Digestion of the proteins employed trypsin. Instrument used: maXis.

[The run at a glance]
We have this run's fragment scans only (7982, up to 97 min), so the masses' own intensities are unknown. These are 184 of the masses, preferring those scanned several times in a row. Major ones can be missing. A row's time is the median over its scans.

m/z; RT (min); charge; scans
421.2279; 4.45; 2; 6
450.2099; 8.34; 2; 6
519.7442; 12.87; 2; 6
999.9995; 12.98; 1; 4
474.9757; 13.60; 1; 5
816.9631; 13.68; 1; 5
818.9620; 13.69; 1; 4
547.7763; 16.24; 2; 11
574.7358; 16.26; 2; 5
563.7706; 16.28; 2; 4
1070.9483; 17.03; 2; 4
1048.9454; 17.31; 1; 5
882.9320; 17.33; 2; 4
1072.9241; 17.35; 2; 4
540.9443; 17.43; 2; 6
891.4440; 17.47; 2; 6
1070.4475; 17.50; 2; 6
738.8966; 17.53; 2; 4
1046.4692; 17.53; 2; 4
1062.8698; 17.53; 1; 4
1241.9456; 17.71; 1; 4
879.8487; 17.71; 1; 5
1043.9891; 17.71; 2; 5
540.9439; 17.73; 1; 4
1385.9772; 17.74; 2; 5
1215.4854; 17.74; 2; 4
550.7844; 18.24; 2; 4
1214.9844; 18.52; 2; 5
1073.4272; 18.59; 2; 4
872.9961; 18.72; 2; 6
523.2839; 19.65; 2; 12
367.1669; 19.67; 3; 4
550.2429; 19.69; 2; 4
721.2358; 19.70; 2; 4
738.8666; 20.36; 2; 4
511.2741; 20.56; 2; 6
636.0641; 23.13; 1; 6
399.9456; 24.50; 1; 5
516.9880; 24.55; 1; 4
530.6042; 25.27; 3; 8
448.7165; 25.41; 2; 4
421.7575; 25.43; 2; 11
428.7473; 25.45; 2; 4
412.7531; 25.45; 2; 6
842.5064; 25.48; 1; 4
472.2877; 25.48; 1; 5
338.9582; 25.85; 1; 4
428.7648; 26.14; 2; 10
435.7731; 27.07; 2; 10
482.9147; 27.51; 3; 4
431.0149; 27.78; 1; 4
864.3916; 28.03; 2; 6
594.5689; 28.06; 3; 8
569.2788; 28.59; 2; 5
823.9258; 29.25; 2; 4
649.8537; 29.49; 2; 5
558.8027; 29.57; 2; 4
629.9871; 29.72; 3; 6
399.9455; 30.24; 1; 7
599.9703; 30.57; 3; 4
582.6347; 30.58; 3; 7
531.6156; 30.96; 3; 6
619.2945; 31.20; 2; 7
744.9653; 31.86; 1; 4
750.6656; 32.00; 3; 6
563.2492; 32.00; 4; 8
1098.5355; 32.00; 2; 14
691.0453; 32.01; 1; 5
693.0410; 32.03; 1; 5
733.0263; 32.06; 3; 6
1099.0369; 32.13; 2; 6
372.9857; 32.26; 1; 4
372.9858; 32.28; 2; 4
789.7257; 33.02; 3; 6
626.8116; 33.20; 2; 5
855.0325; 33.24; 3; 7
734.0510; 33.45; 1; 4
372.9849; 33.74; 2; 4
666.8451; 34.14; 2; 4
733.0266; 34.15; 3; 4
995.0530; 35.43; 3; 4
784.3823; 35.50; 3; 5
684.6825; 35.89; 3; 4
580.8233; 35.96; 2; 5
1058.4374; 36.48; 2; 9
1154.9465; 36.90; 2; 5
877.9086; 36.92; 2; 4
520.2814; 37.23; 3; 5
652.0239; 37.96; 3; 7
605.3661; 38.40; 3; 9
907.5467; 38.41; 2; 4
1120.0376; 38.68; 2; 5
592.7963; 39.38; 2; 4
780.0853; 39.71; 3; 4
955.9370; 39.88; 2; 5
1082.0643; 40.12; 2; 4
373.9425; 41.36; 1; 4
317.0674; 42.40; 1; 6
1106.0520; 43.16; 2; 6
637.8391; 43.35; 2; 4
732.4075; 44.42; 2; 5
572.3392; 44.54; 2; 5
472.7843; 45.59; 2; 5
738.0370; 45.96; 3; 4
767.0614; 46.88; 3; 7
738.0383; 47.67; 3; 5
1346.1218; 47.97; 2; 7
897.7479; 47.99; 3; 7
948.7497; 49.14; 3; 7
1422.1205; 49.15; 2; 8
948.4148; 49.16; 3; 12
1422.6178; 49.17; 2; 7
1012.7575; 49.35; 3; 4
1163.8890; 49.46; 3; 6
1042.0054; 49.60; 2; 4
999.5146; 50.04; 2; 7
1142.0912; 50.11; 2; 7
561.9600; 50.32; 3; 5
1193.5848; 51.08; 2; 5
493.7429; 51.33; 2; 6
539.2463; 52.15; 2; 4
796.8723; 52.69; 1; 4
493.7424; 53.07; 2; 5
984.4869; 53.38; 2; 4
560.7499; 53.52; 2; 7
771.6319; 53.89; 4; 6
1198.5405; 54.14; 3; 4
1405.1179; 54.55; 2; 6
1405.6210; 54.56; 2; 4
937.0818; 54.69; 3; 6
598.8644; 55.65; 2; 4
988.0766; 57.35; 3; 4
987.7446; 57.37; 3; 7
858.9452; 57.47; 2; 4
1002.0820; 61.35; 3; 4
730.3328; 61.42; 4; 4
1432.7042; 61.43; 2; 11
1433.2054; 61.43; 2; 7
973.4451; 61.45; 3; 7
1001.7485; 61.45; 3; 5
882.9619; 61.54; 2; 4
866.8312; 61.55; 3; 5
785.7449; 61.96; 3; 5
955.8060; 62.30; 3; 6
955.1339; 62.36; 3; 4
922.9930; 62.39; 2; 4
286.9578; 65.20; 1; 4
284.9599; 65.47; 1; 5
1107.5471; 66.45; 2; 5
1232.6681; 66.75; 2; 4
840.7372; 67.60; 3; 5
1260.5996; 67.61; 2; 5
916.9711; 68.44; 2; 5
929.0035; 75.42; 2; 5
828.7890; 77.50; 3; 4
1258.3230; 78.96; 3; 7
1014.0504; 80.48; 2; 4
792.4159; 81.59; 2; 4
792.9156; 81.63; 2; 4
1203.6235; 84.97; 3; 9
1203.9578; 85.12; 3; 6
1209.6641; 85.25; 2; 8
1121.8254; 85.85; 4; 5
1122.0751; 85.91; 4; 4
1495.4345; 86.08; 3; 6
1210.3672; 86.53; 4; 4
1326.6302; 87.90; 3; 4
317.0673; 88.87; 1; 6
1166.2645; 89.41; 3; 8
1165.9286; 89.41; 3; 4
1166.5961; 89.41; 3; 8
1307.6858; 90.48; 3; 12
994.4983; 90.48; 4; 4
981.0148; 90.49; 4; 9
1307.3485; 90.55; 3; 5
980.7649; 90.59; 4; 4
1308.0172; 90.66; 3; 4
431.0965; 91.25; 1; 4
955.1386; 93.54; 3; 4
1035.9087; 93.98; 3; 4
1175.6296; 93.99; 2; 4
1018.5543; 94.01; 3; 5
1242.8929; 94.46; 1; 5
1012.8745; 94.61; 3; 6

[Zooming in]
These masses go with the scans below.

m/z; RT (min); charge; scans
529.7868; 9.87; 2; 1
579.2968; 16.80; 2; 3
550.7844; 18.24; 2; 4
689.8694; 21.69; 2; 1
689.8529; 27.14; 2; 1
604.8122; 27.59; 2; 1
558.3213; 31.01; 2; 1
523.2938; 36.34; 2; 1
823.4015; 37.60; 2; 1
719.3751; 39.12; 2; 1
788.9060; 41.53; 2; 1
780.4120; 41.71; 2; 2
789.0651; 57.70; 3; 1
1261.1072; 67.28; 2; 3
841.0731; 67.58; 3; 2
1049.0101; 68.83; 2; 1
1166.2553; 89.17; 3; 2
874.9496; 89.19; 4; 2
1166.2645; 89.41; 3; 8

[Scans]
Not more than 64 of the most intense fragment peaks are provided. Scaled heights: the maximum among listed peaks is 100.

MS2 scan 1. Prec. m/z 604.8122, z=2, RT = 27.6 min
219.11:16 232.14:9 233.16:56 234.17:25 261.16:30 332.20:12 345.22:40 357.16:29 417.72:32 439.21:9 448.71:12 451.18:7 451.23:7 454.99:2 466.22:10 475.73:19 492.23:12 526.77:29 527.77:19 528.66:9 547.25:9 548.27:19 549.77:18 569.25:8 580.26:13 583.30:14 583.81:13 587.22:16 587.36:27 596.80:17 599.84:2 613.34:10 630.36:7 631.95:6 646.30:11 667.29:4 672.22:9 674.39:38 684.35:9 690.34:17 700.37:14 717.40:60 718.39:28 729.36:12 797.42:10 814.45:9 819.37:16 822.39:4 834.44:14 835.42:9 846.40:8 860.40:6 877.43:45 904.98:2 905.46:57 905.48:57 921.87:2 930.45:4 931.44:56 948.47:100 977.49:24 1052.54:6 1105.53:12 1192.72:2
Ion assignments:
232.14	y(2)
345.22	y(3)
630.36	y(5)
717.40	y(6)
877.43	y(7)
439.21	y(7)(2+)
948.47	y(8)
548.27	y(9)(2+)
261.16	b(2)
332.20	b(3)
492.23	b(4)
977.49	b(8)
613.34	y(5)-NH3
700.37	y(6)-NH3
860.40	y(7)-NH3
930.45	y(8)-H2O
931.44	y(8)-NH3
466.22	y(8)-NH3(2+)
846.40	b(7)-H2O
233.16	a(2)
First choice: LFAC[Carbamidomethyl]SNK[Carbamyl]IGR (0.85)

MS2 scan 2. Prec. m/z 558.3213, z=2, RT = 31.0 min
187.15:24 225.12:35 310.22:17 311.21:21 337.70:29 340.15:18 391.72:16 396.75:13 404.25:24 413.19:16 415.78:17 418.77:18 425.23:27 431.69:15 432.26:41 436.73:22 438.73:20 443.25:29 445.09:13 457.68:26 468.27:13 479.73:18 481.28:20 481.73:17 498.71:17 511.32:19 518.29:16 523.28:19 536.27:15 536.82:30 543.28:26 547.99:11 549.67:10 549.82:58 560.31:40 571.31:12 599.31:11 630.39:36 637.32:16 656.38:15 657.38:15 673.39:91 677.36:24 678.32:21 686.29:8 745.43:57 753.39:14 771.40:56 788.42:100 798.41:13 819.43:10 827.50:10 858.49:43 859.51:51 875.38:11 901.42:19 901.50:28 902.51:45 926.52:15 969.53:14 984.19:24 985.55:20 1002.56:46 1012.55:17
Ion assignments:
432.26	y(3)
560.31	y(4)
673.39	y(5)
788.42	y(6)
901.50	y(7)
1002.56	y(8)
443.25	b(4)
969.53	b(8)
543.28	y(4)-NH3
656.38	y(5)-NH3
771.40	y(6)-NH3
985.55	y(8)-NH3
310.22	b(3)-H2O
425.23	b(4)-H2O
187.15	a(2)
549.82	parent-NH3(2+)
First choice: LTLDLQNK[Carbamyl]K (0.80); or LTLDLQNKK[Carbamyl] (0.10)

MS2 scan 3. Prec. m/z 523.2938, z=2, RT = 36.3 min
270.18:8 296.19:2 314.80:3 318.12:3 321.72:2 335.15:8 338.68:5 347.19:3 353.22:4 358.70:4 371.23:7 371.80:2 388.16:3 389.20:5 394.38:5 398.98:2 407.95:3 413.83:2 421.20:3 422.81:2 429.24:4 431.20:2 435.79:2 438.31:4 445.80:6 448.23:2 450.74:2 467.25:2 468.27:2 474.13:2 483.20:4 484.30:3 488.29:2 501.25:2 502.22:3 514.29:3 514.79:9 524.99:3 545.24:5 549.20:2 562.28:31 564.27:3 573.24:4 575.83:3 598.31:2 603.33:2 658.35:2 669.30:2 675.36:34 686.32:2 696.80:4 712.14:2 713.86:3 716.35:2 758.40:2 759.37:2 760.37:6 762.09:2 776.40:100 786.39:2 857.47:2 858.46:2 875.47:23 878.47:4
Ion assignments:
335.15	y(2)
448.23	y(3)
562.28	y(4)
675.36	y(5)
776.40	y(6)
875.47	y(7)
270.18	b(3)
371.23	b(4)
484.30	b(5)
318.12	y(2)-NH3
431.20	y(3)-NH3
545.24	y(4)-NH3
758.40	y(6)-H2O
759.37	y(6)-NH3
857.47	y(7)-H2O
858.46	y(7)-NH3
429.24	y(7)-H2O(2+)
353.22	b(4)-H2O
514.29	parent-H2O(2+)
514.79	parent-NH3(2+)
388.16	int. NIC[Carbamidomethyl]
501.25	int. INIC[Carbamidomethyl]
First choice: GLVTINIC[Carbamidomethyl]R (0.99)

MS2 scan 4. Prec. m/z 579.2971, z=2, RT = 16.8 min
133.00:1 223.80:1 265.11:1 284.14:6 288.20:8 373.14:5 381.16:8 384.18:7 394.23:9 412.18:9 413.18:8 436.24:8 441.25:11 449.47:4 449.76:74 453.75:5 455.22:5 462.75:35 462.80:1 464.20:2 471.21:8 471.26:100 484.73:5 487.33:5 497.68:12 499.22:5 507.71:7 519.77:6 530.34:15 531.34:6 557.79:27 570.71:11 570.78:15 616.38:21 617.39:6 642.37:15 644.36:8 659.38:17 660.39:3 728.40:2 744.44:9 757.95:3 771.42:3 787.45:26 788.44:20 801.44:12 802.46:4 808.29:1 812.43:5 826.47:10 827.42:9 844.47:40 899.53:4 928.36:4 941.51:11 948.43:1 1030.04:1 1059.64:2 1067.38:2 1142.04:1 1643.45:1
Ion assignments:
288.20	y(2)
530.34	y(4)
787.45	y(6)
394.23	y(6)(2+)
844.47	y(7)
941.51	y(8)
471.26	y(8)(2+)
826.47	y(7)-H2O
462.75	y(8)-NH3(2+)
519.77	y(9)-H2O(2+)
570.78	parent-NH3(2+)
412.18	int. PGEQ
First choice: TDPGEQAK[Carbamyl]IR (0.80); or TDPGQEAK[Carbamyl]IR (0.10)

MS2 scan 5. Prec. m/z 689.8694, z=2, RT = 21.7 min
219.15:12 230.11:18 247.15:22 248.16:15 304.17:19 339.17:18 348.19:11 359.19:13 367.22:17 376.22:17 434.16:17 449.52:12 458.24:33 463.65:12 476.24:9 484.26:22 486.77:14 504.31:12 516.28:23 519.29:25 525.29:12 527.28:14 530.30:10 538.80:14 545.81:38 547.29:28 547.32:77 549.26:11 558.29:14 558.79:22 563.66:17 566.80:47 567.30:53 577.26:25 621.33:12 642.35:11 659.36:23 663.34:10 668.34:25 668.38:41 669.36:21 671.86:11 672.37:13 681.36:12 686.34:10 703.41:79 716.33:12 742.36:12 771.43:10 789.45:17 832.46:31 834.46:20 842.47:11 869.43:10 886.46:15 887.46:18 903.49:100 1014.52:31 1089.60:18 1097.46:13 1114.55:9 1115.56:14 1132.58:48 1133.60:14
Ion assignments:
248.16	y(2)
376.22	y(3)
547.32	y(4)
703.41	y(6)
832.46	y(7)
903.49	y(8)
516.28	y(9)(2+)
1132.58	y(10)
566.80	y(10)(2+)
348.19	b(3)
476.24	b(4)
547.29	b(5)
359.19	y(3)-NH3
530.30	y(4)-NH3
886.46	y(8)-NH3
1014.52	y(9)-NH3
1115.56	y(10)-NH3
558.29	y(10)-NH3(2+)
458.24	b(4)-H2O
716.33	b(7)-NH3
1114.55	b(10)-NH3
219.15	a(2)
519.29	a(5)
681.36	parent-NH3(2+)
230.11	int. TQ
567.30	y(10)(2+)+i
First choice: FVTQAEGVK[Carbamyl]QTK (0.90)

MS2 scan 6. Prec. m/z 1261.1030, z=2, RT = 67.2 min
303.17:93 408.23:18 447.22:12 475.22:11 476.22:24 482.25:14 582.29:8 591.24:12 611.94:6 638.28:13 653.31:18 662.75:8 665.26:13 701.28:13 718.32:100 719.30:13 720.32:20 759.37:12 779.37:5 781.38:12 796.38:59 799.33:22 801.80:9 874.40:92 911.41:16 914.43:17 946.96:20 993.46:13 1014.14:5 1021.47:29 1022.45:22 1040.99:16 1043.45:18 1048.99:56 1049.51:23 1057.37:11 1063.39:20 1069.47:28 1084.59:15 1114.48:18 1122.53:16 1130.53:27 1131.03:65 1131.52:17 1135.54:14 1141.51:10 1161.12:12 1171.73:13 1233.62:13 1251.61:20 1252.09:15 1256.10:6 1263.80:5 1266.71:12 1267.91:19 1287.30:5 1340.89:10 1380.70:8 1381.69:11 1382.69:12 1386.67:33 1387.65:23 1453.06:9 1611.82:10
Ion assignments:
303.17	y(2)
475.22	y(4)
718.32	y(6)
874.40	y(8)
1021.47	y(9)
1233.62	y(11)
1380.70	y(12)
1048.99	y(20)(2+)
1130.53	y(21)(2+)
796.38	b(7)
911.41	b(8)
1069.47	b(10)
1386.67	b(13)
701.28	y(6)-NH3
946.96	y(18)-H2O(2+)
1251.61	parent-H2O(2+)
1252.09	parent-NH3(2+)
1131.03	y(21)(2+)+i
First choice: FLYGESVDGTAFVIFGVQDGDQR as its M+1 isotope (0.99)

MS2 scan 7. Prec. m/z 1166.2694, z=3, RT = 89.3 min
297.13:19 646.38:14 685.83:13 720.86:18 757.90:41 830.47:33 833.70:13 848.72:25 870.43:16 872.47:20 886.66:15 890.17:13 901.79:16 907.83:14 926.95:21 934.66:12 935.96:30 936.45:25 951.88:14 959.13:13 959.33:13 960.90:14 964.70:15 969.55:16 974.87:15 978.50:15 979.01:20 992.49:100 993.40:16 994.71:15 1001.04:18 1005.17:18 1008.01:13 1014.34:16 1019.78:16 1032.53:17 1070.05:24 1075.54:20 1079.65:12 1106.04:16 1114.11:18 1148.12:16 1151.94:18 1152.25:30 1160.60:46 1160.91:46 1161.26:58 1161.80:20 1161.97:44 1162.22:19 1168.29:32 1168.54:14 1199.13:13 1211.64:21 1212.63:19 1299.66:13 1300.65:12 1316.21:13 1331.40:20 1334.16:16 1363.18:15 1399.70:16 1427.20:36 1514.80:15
Ion assignments: none made
First choice: unassigned

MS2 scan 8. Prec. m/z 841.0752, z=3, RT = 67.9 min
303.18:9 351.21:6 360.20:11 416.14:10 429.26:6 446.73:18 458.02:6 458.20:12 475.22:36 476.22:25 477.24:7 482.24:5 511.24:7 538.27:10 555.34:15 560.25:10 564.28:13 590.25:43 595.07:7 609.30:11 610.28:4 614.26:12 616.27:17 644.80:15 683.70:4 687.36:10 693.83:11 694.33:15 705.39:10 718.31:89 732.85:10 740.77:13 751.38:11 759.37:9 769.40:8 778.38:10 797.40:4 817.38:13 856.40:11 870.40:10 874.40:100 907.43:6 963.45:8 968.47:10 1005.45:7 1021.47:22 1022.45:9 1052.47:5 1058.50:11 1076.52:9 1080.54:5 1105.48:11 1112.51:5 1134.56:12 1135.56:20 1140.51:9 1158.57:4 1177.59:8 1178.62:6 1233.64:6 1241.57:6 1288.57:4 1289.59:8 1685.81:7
Ion assignments:
303.18	y(2)
475.22	y(4)
590.25	y(5)
718.31	y(6)
817.38	y(7)
874.40	y(8)
1021.47	y(9)
511.24	y(9)(2+)
1134.56	y(10)
1233.64	y(11)
610.28	b(5)
1140.51	b(11)
458.20	y(4)-NH3
856.40	y(8)-H2O
778.38	b(7)-H2O
1685.81	b(16)-H2O
416.14	int. QDGD
1135.56	y(10)+i
First choice: FLYGESVDGTAFVIFGVQDGDQR as its M+1 isotope (0.99)

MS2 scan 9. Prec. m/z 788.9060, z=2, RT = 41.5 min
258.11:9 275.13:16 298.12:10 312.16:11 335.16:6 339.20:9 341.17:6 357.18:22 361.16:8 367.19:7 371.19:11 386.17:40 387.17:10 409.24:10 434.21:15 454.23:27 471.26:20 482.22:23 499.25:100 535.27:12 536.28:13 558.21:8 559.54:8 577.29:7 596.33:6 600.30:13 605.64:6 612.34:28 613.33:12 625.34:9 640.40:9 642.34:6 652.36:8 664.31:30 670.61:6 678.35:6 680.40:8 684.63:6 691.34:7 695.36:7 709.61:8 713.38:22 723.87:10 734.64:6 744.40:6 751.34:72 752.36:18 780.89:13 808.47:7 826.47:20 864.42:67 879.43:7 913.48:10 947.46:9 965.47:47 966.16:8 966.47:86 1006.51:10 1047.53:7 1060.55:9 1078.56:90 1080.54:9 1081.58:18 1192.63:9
Ion assignments:
434.21	y(3)
535.27	y(4)
664.31	y(5)
751.34	y(6)
864.42	y(7)
965.47	y(8)
1078.56	y(9)
596.33	y(10)(2+)
258.11	b(3)
386.17	b(4)
499.25	b(5)
612.34	b(6)
713.38	b(7)
826.47	b(8)
913.48	b(9)
947.46	y(8)-H2O
1060.55	y(9)-H2O
482.22	b(5)-NH3
695.36	b(7)-H2O
808.47	b(8)-H2O
471.26	a(5)
First choice: AADQIITLSETVC[Carbamidomethyl]R (0.99)

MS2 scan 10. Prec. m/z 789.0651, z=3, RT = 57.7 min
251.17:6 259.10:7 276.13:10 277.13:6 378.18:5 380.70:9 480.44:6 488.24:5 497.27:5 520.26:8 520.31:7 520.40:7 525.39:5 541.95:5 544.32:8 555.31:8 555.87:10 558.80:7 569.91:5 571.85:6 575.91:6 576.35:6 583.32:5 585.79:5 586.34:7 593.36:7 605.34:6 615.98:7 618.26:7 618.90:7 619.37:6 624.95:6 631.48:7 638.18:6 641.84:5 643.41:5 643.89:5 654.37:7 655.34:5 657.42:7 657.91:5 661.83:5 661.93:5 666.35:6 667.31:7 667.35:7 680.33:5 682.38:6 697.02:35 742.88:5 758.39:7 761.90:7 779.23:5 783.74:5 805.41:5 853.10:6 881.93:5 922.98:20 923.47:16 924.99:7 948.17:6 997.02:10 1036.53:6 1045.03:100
Ion assignments:
758.39	y(8)
922.98	y(17)(2+)
1045.03	y(19)(2+)
276.13	b(2)
520.26	b(4)
1036.53	y(19)-NH3(2+)
259.10	b(2)-NH3
605.34	b(10)-H2O(2+)
First choice: FQPFPIRPMLYSEGFGPAGPR as its M+1 isotope (0.35)

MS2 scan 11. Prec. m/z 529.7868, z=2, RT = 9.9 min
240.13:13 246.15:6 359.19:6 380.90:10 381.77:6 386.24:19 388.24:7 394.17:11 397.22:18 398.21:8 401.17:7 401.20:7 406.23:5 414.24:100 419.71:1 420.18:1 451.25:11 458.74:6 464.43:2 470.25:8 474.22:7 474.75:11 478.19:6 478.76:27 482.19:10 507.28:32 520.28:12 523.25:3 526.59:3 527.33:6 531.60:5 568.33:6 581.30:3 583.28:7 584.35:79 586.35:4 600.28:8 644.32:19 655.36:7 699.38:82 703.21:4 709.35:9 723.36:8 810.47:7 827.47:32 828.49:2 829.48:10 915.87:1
Ion assignments:
246.15	y(2)
414.24	y(4)
527.33	y(5)
584.35	y(6)
699.38	y(7)
827.47	y(8)
478.76	y(9)(2+)
359.19	b(3)
474.22	b(4)
644.32	b(6)
397.22	y(4)-NH3
470.25	y(9)-NH3(2+)
723.36	b(7)-H2O
520.28	parent-H2O(2+)
240.13	int. PAA
First choice: TEKDGIPAAR as its M+1 isotope (0.99)

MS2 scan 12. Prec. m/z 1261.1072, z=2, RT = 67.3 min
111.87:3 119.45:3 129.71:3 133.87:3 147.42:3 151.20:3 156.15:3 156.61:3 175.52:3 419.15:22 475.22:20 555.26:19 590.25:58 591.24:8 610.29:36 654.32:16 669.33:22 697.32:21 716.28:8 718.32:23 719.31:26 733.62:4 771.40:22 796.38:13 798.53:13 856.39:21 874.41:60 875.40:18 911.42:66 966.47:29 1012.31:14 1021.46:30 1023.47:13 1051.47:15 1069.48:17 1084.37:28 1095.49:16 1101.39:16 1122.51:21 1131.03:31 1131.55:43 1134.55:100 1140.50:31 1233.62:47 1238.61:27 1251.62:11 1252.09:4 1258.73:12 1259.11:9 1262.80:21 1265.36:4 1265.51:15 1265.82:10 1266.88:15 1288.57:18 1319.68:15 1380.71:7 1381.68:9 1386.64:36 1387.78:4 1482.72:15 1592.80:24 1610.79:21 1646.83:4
Ion assignments:
475.22	y(4)
590.25	y(5)
718.32	y(6)
874.41	y(8)
1021.46	y(9)
1134.55	y(10)
1233.62	y(11)
1380.71	y(12)
610.29	b(5)
697.32	b(6)
796.38	b(7)
911.42	b(8)
1069.48	b(10)
1140.50	b(11)
1386.64	b(13)
1646.83	b(15)
856.39	y(8)-H2O
1592.80	y(15)-NH3
1051.47	b(10)-H2O
1122.51	b(11)-H2O
1251.62	parent-H2O(2+)
1252.09	parent-NH3(2+)
First choice: FLYGESVDGTAFVIFGVQDGDQR as its M+1 isotope (0.99)

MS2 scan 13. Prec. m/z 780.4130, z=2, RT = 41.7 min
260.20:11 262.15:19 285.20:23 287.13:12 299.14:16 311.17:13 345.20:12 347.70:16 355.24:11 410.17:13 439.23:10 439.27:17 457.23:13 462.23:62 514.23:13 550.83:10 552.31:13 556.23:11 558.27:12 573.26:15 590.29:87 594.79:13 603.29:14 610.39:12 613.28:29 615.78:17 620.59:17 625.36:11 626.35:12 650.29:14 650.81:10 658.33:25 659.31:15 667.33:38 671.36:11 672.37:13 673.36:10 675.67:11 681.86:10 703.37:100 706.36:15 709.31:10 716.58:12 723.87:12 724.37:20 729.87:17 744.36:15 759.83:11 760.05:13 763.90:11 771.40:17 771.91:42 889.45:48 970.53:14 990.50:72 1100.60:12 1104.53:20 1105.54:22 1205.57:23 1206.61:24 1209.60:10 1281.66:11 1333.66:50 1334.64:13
Ion assignments:
262.15	y(2)
462.23	y(4)
590.29	y(5)
703.37	y(6)
889.45	y(7)
990.50	y(8)
1104.53	y(9)
1205.57	y(10)
603.29	y(10)(2+)
1333.66	y(12)
667.33	y(12)(2+)
723.87	y(13)(2+)
355.24	b(4)
671.36	b(7)
970.53	b(9)
573.26	y(5)-NH3
594.79	y(10)-NH3(2+)
658.33	y(12)-H2O(2+)
552.31	b(6)-H2O
1281.66	b(12)-NH3
771.40	parent-H2O(2+)
771.91	parent-NH3(2+)
287.13	int. ATN
724.37	y(13)(2+)+i
First choice: LIGATNTWLQEASR (0.99)

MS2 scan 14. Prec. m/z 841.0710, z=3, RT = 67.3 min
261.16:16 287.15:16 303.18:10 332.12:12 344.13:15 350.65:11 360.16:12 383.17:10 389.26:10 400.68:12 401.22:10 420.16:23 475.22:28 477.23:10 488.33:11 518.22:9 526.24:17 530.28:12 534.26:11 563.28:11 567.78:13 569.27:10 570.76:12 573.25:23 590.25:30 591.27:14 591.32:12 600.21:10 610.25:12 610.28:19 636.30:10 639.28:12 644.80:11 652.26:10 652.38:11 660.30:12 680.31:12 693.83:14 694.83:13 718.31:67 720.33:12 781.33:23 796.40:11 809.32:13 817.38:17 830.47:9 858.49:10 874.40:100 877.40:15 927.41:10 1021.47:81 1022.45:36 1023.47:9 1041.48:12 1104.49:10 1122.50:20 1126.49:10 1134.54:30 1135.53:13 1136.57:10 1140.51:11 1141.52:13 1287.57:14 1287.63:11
Ion assignments:
303.18	y(2)
475.22	y(4)
590.25	y(5)
718.31	y(6)
817.38	y(7)
874.40	y(8)
1021.47	y(9)
1134.54	y(10)
567.78	y(10)(2+)
261.16	b(2)
610.28	b(5)
796.40	b(7)
1140.51	b(11)
1287.57	b(12)
350.65	y(6)-H2O(2+)
400.68	y(7)-NH3(2+)
1122.50	b(11)-H2O
1141.52	b(11)+i
First choice: FLYGESVDGTAFVIFGVQDGDQR as its M+1 isotope (0.99)

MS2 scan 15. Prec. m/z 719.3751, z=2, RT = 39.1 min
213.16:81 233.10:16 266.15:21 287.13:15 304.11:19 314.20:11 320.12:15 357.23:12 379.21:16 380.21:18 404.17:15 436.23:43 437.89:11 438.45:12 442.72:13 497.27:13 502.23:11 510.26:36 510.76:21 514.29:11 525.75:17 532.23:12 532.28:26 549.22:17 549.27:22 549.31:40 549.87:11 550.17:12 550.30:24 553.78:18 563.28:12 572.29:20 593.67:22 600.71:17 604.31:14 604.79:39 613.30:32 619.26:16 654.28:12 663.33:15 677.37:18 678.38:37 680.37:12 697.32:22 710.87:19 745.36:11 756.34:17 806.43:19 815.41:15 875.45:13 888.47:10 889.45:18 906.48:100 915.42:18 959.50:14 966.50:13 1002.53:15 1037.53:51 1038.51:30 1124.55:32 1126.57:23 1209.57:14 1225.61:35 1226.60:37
Ion assignments:
379.21	y(3)
436.23	y(4)
549.31	y(5)
677.37	y(6)
906.48	y(8)
1037.53	y(9)
1124.55	y(10)
1225.61	y(11)
613.30	y(11)(2+)
213.16	b(2)
532.28	b(5)
889.45	b(8)
1002.53	b(9)
888.47	y(8)-H2O
510.26	y(9)-H2O(2+)
510.76	y(9)-NH3(2+)
553.78	y(10)-H2O(2+)
604.79	y(11)-NH3(2+)
710.87	parent-NH3(2+)
1226.60	y(11)+i
First choice: LVTSMTQQLGGFR (0.99)

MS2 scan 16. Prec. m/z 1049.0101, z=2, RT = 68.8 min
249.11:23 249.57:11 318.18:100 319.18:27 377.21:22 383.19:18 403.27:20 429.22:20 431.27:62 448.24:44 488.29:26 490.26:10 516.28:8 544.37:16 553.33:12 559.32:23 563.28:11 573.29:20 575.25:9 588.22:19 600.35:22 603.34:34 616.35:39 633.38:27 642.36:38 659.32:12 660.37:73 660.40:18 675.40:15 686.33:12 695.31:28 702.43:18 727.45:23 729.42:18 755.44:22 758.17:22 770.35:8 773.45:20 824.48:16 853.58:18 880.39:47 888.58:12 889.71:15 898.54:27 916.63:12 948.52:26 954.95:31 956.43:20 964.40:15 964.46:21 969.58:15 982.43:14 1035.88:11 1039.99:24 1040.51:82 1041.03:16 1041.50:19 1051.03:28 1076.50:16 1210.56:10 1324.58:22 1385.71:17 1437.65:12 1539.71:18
Ion assignments:
377.21	y(3)
448.24	y(4)
563.28	y(5)
880.39	y(7)
1324.58	y(11)
1437.65	y(12)
318.18	b(3)
431.27	b(4)
559.32	b(5)
660.37	b(6)
773.45	b(7)
964.40	y(8)-NH3
1076.50	y(9)-H2O
954.95	y(16)-H2O(2+)
642.36	b(6)-H2O
755.44	b(7)-H2O
1385.71	b(12)-H2O
1039.99	parent-H2O(2+)
1040.51	parent-NH3(2+)
488.29	int. VFIQ
First choice: AVFIQTLDDLTWMDAETK (0.99)

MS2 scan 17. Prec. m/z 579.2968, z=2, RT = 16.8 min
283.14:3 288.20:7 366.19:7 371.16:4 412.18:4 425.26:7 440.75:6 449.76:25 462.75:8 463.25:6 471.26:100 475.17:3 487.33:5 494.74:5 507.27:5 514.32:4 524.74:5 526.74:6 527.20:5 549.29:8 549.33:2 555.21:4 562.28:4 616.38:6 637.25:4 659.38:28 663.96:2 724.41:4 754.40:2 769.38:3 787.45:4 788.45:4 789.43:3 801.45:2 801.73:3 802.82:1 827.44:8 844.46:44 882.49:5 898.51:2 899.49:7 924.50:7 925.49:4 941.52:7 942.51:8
Ion assignments:
288.20	y(2)
787.45	y(6)
844.46	y(7)
941.52	y(8)
471.26	y(8)(2+)
371.16	b(4)
827.44	y(7)-NH3
924.50	y(8)-NH3
462.75	y(8)-NH3(2+)
First choice: TDPGEQAK[Carbamyl]IR (0.30)

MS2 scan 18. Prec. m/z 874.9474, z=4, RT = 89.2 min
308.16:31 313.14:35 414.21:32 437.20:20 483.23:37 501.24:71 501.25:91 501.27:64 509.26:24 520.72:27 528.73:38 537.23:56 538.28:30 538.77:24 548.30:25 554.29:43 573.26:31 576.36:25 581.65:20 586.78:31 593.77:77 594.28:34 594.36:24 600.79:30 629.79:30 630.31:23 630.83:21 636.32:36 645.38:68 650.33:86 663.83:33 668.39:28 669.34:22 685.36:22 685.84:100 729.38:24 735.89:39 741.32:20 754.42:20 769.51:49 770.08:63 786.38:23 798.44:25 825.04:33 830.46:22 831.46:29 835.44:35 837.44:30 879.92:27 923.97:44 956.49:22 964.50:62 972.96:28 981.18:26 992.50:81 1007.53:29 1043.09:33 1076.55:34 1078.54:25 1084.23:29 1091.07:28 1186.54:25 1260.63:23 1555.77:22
Ion assignments:
645.38	y(4)
830.46	y(6)
538.28	y(8)(2+)
1007.53	y(16)(2+)
741.32	b(7)
537.23	b(10)(2+)
1186.54	b(11)
593.77	b(11)(2+)
650.33	b(12)(2+)
685.84	b(13)(2+)
992.50	b(18)(2+)
1091.07	y(18)-NH3(2+)
528.73	b(10)-NH3(2+)
414.21	int. WNI
First choice: DSLSSHNQFGILALSWNIPELVNMGQWK[Carbamyl]IR (0.35)

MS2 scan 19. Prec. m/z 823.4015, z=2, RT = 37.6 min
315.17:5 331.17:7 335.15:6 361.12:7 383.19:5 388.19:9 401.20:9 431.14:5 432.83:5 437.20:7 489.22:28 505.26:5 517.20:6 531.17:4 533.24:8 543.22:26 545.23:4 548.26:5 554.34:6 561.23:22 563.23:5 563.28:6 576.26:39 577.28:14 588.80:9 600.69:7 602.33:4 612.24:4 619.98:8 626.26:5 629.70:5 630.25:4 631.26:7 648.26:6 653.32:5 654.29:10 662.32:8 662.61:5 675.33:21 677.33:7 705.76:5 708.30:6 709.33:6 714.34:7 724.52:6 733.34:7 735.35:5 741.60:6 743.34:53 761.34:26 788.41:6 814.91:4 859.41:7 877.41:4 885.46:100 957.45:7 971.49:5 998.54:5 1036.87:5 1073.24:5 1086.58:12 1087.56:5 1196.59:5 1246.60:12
Ion assignments:
335.15	y(2)
489.22	y(4)
576.26	y(5)
675.33	y(6)
788.41	y(7)
885.46	y(8)
998.54	y(9)
401.20	b(4)
561.23	b(5)
648.26	b(6)
761.34	b(7)
971.49	b(9)
714.34	y(13)-H2O(2+)
383.19	b(4)-H2O
543.22	b(5)-H2O
630.25	b(6)-H2O
743.34	b(7)-H2O
1196.59	b(12)-H2O
533.24	a(5)
First choice: TVEAC[Carbamidomethyl]SLPIVSGPC[Carbamidomethyl]R (0.99)

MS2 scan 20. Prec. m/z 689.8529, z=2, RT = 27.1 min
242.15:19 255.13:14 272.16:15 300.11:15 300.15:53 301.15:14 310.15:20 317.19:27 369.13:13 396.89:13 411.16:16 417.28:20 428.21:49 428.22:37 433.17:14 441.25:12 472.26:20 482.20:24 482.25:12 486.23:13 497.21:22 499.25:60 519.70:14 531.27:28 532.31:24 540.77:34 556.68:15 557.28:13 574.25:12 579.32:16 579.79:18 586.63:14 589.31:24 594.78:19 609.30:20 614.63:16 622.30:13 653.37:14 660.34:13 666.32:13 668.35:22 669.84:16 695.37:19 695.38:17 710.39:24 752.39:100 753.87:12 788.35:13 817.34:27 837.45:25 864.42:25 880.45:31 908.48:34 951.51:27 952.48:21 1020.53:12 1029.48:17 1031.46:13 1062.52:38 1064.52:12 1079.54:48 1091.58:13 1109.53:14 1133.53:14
Ion assignments:
417.28	y(3)
532.31	y(4)
695.37	y(5)
752.39	y(6)
880.45	y(7)
951.51	y(8)
1079.54	y(9)
300.15	b(3)
428.21	b(4)
499.25	b(5)
1133.53	b(10)
1062.52	y(9)-NH3
531.27	y(9)-H2O(2+)
609.30	b(6)-H2O
666.32	b(7)-H2O
272.16	a(3)
441.25	int. LQAQ
First choice: DALQAQGYDK[Carbamyl]VK (0.80); or DALQAQGYDKVK[Carbamyl] (0.10)

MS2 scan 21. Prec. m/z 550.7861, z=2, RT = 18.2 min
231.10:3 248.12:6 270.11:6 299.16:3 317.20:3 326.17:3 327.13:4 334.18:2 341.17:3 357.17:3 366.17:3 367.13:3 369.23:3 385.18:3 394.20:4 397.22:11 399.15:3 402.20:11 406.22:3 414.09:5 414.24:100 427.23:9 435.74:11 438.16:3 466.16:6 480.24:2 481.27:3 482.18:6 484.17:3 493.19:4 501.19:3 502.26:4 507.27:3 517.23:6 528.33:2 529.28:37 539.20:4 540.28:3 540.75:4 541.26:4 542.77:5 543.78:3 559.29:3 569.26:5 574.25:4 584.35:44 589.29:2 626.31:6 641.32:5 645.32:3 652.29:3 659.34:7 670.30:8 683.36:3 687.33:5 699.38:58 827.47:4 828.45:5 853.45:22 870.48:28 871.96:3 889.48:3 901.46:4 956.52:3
Ion assignments:
317.20	y(3)
414.24	y(4)
584.35	y(6)
699.38	y(7)
870.48	y(8)
435.74	y(8)(2+)
231.10	b(2)
402.20	b(3)
517.23	b(4)
574.25	b(5)
687.33	b(6)
397.22	y(4)-NH3
853.45	y(8)-NH3
427.23	y(8)-NH3(2+)
670.30	b(6)-NH3
First choice: TEK[Carbamyl]DGIPAAR (0.90)

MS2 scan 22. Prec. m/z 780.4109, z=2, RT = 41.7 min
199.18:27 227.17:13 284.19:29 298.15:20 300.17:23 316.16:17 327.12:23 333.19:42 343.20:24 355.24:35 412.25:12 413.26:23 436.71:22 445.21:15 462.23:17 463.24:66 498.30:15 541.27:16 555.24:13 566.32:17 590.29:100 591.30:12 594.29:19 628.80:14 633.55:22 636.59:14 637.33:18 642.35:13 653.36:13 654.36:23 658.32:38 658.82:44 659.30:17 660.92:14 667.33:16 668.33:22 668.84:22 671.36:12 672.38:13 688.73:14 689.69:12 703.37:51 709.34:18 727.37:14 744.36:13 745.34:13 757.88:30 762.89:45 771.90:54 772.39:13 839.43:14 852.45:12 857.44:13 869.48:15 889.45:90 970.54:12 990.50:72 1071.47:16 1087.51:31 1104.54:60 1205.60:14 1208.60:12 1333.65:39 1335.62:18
The same precursor as scan 13 and at about the same time. Recurring here: scan 13's y(5), y(6), y(7), y(8), y(9), y(10), y(12) and y(12)(2+).
Ion assignments:
333.19	y(3)
462.23	y(4)
590.29	y(5)
703.37	y(6)
889.45	y(7)
990.50	y(8)
1104.54	y(9)
1205.60	y(10)
1333.65	y(12)
667.33	y(12)(2+)
227.17	b(2)
284.19	b(3)
355.24	b(4)
857.44	b(8)
970.54	b(9)
316.16	y(3)-NH3
445.21	y(4)-NH3
436.71	y(7)-NH3(2+)
1087.51	y(9)-NH3
594.29	y(10)-H2O(2+)
658.32	y(12)-H2O(2+)
658.82	y(12)-NH3(2+)
653.36	b(7)-H2O
839.43	b(8)-H2O
199.18	a(2)
771.90	parent-NH3(2+)
343.20	int. IGAT
First choice: LIGATNTWLQEASR (0.99)

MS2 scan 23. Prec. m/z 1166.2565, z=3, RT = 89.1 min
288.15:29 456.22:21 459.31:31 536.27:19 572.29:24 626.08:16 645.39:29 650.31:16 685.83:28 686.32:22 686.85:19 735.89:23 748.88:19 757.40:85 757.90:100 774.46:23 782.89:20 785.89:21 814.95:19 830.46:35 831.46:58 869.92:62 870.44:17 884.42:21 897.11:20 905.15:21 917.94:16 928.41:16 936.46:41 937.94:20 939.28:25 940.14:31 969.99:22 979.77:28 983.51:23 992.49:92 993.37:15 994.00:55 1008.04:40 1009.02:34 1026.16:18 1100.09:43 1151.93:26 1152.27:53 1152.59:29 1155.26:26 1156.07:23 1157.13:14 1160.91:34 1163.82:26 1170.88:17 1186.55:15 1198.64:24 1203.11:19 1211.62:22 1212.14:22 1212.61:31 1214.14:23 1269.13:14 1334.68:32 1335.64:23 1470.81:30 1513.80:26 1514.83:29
Ion assignments:
459.31	y(3)
645.39	y(4)
830.46	y(6)
1513.80	y(12)
757.40	y(12)(2+)
1186.55	b(11)
650.31	b(12)(2+)
685.83	b(13)(2+)
785.89	b(15)(2+)
992.49	b(18)(2+)
1211.62	b(22)(2+)
748.88	y(12)-NH3(2+)
869.92	b(16)-H2O(2+)
870.44	b(16)-NH3(2+)
983.51	b(18)-H2O(2+)
1203.11	b(22)-NH3(2+)
757.90	y(12)(2+)+i
First choice: DSLSSHNQFGILALSWNIPELVNMGQWK[Carbamyl]IR (0.40)

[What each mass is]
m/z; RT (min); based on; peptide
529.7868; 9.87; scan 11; TEKDGIPAAR as its M+1 isotope
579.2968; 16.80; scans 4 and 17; TDPGEQAK[Carbamyl]IR (uncertain)
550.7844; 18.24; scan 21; TEK[Carbamyl]DGIPAAR
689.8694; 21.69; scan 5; FVTQAEGVK[Carbamyl]QTK
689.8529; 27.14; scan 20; DALQAQGYDK[Carbamyl]VK (site uncertain)
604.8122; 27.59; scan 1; LFAC[Carbamidomethyl]SNK[Carbamyl]IGR
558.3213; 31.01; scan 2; LTLDLQNK[Carbamyl]K (site uncertain)
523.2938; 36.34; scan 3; GLVTINIC[Carbamidomethyl]R
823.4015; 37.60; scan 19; TVEAC[Carbamidomethyl]SLPIVSGPC[Carbamidomethyl]R
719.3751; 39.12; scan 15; LVTSMTQQLGGFR
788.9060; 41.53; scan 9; AADQIITLSETVC[Carbamidomethyl]R
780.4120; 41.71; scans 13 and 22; LIGATNTWLQEASR
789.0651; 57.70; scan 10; FQPFPIRPMLYSEGFGPAGPR as its M+1 isotope (only a guess)
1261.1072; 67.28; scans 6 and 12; FLYGESVDGTAFVIFGVQDGDQR as its M+1 isotope
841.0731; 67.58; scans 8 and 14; FLYGESVDGTAFVIFGVQDGDQR as its M+1 isotope
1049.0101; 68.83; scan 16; AVFIQTLDDLTWMDAETK
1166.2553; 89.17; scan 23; DSLSSHNQFGILALSWNIPELVNMGQWK[Carbamyl]IR (only a guess)
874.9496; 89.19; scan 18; DSLSSHNQFGILALSWNIPELVNMGQWK[Carbamyl]IR (only a guess)
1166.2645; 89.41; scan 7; unassigned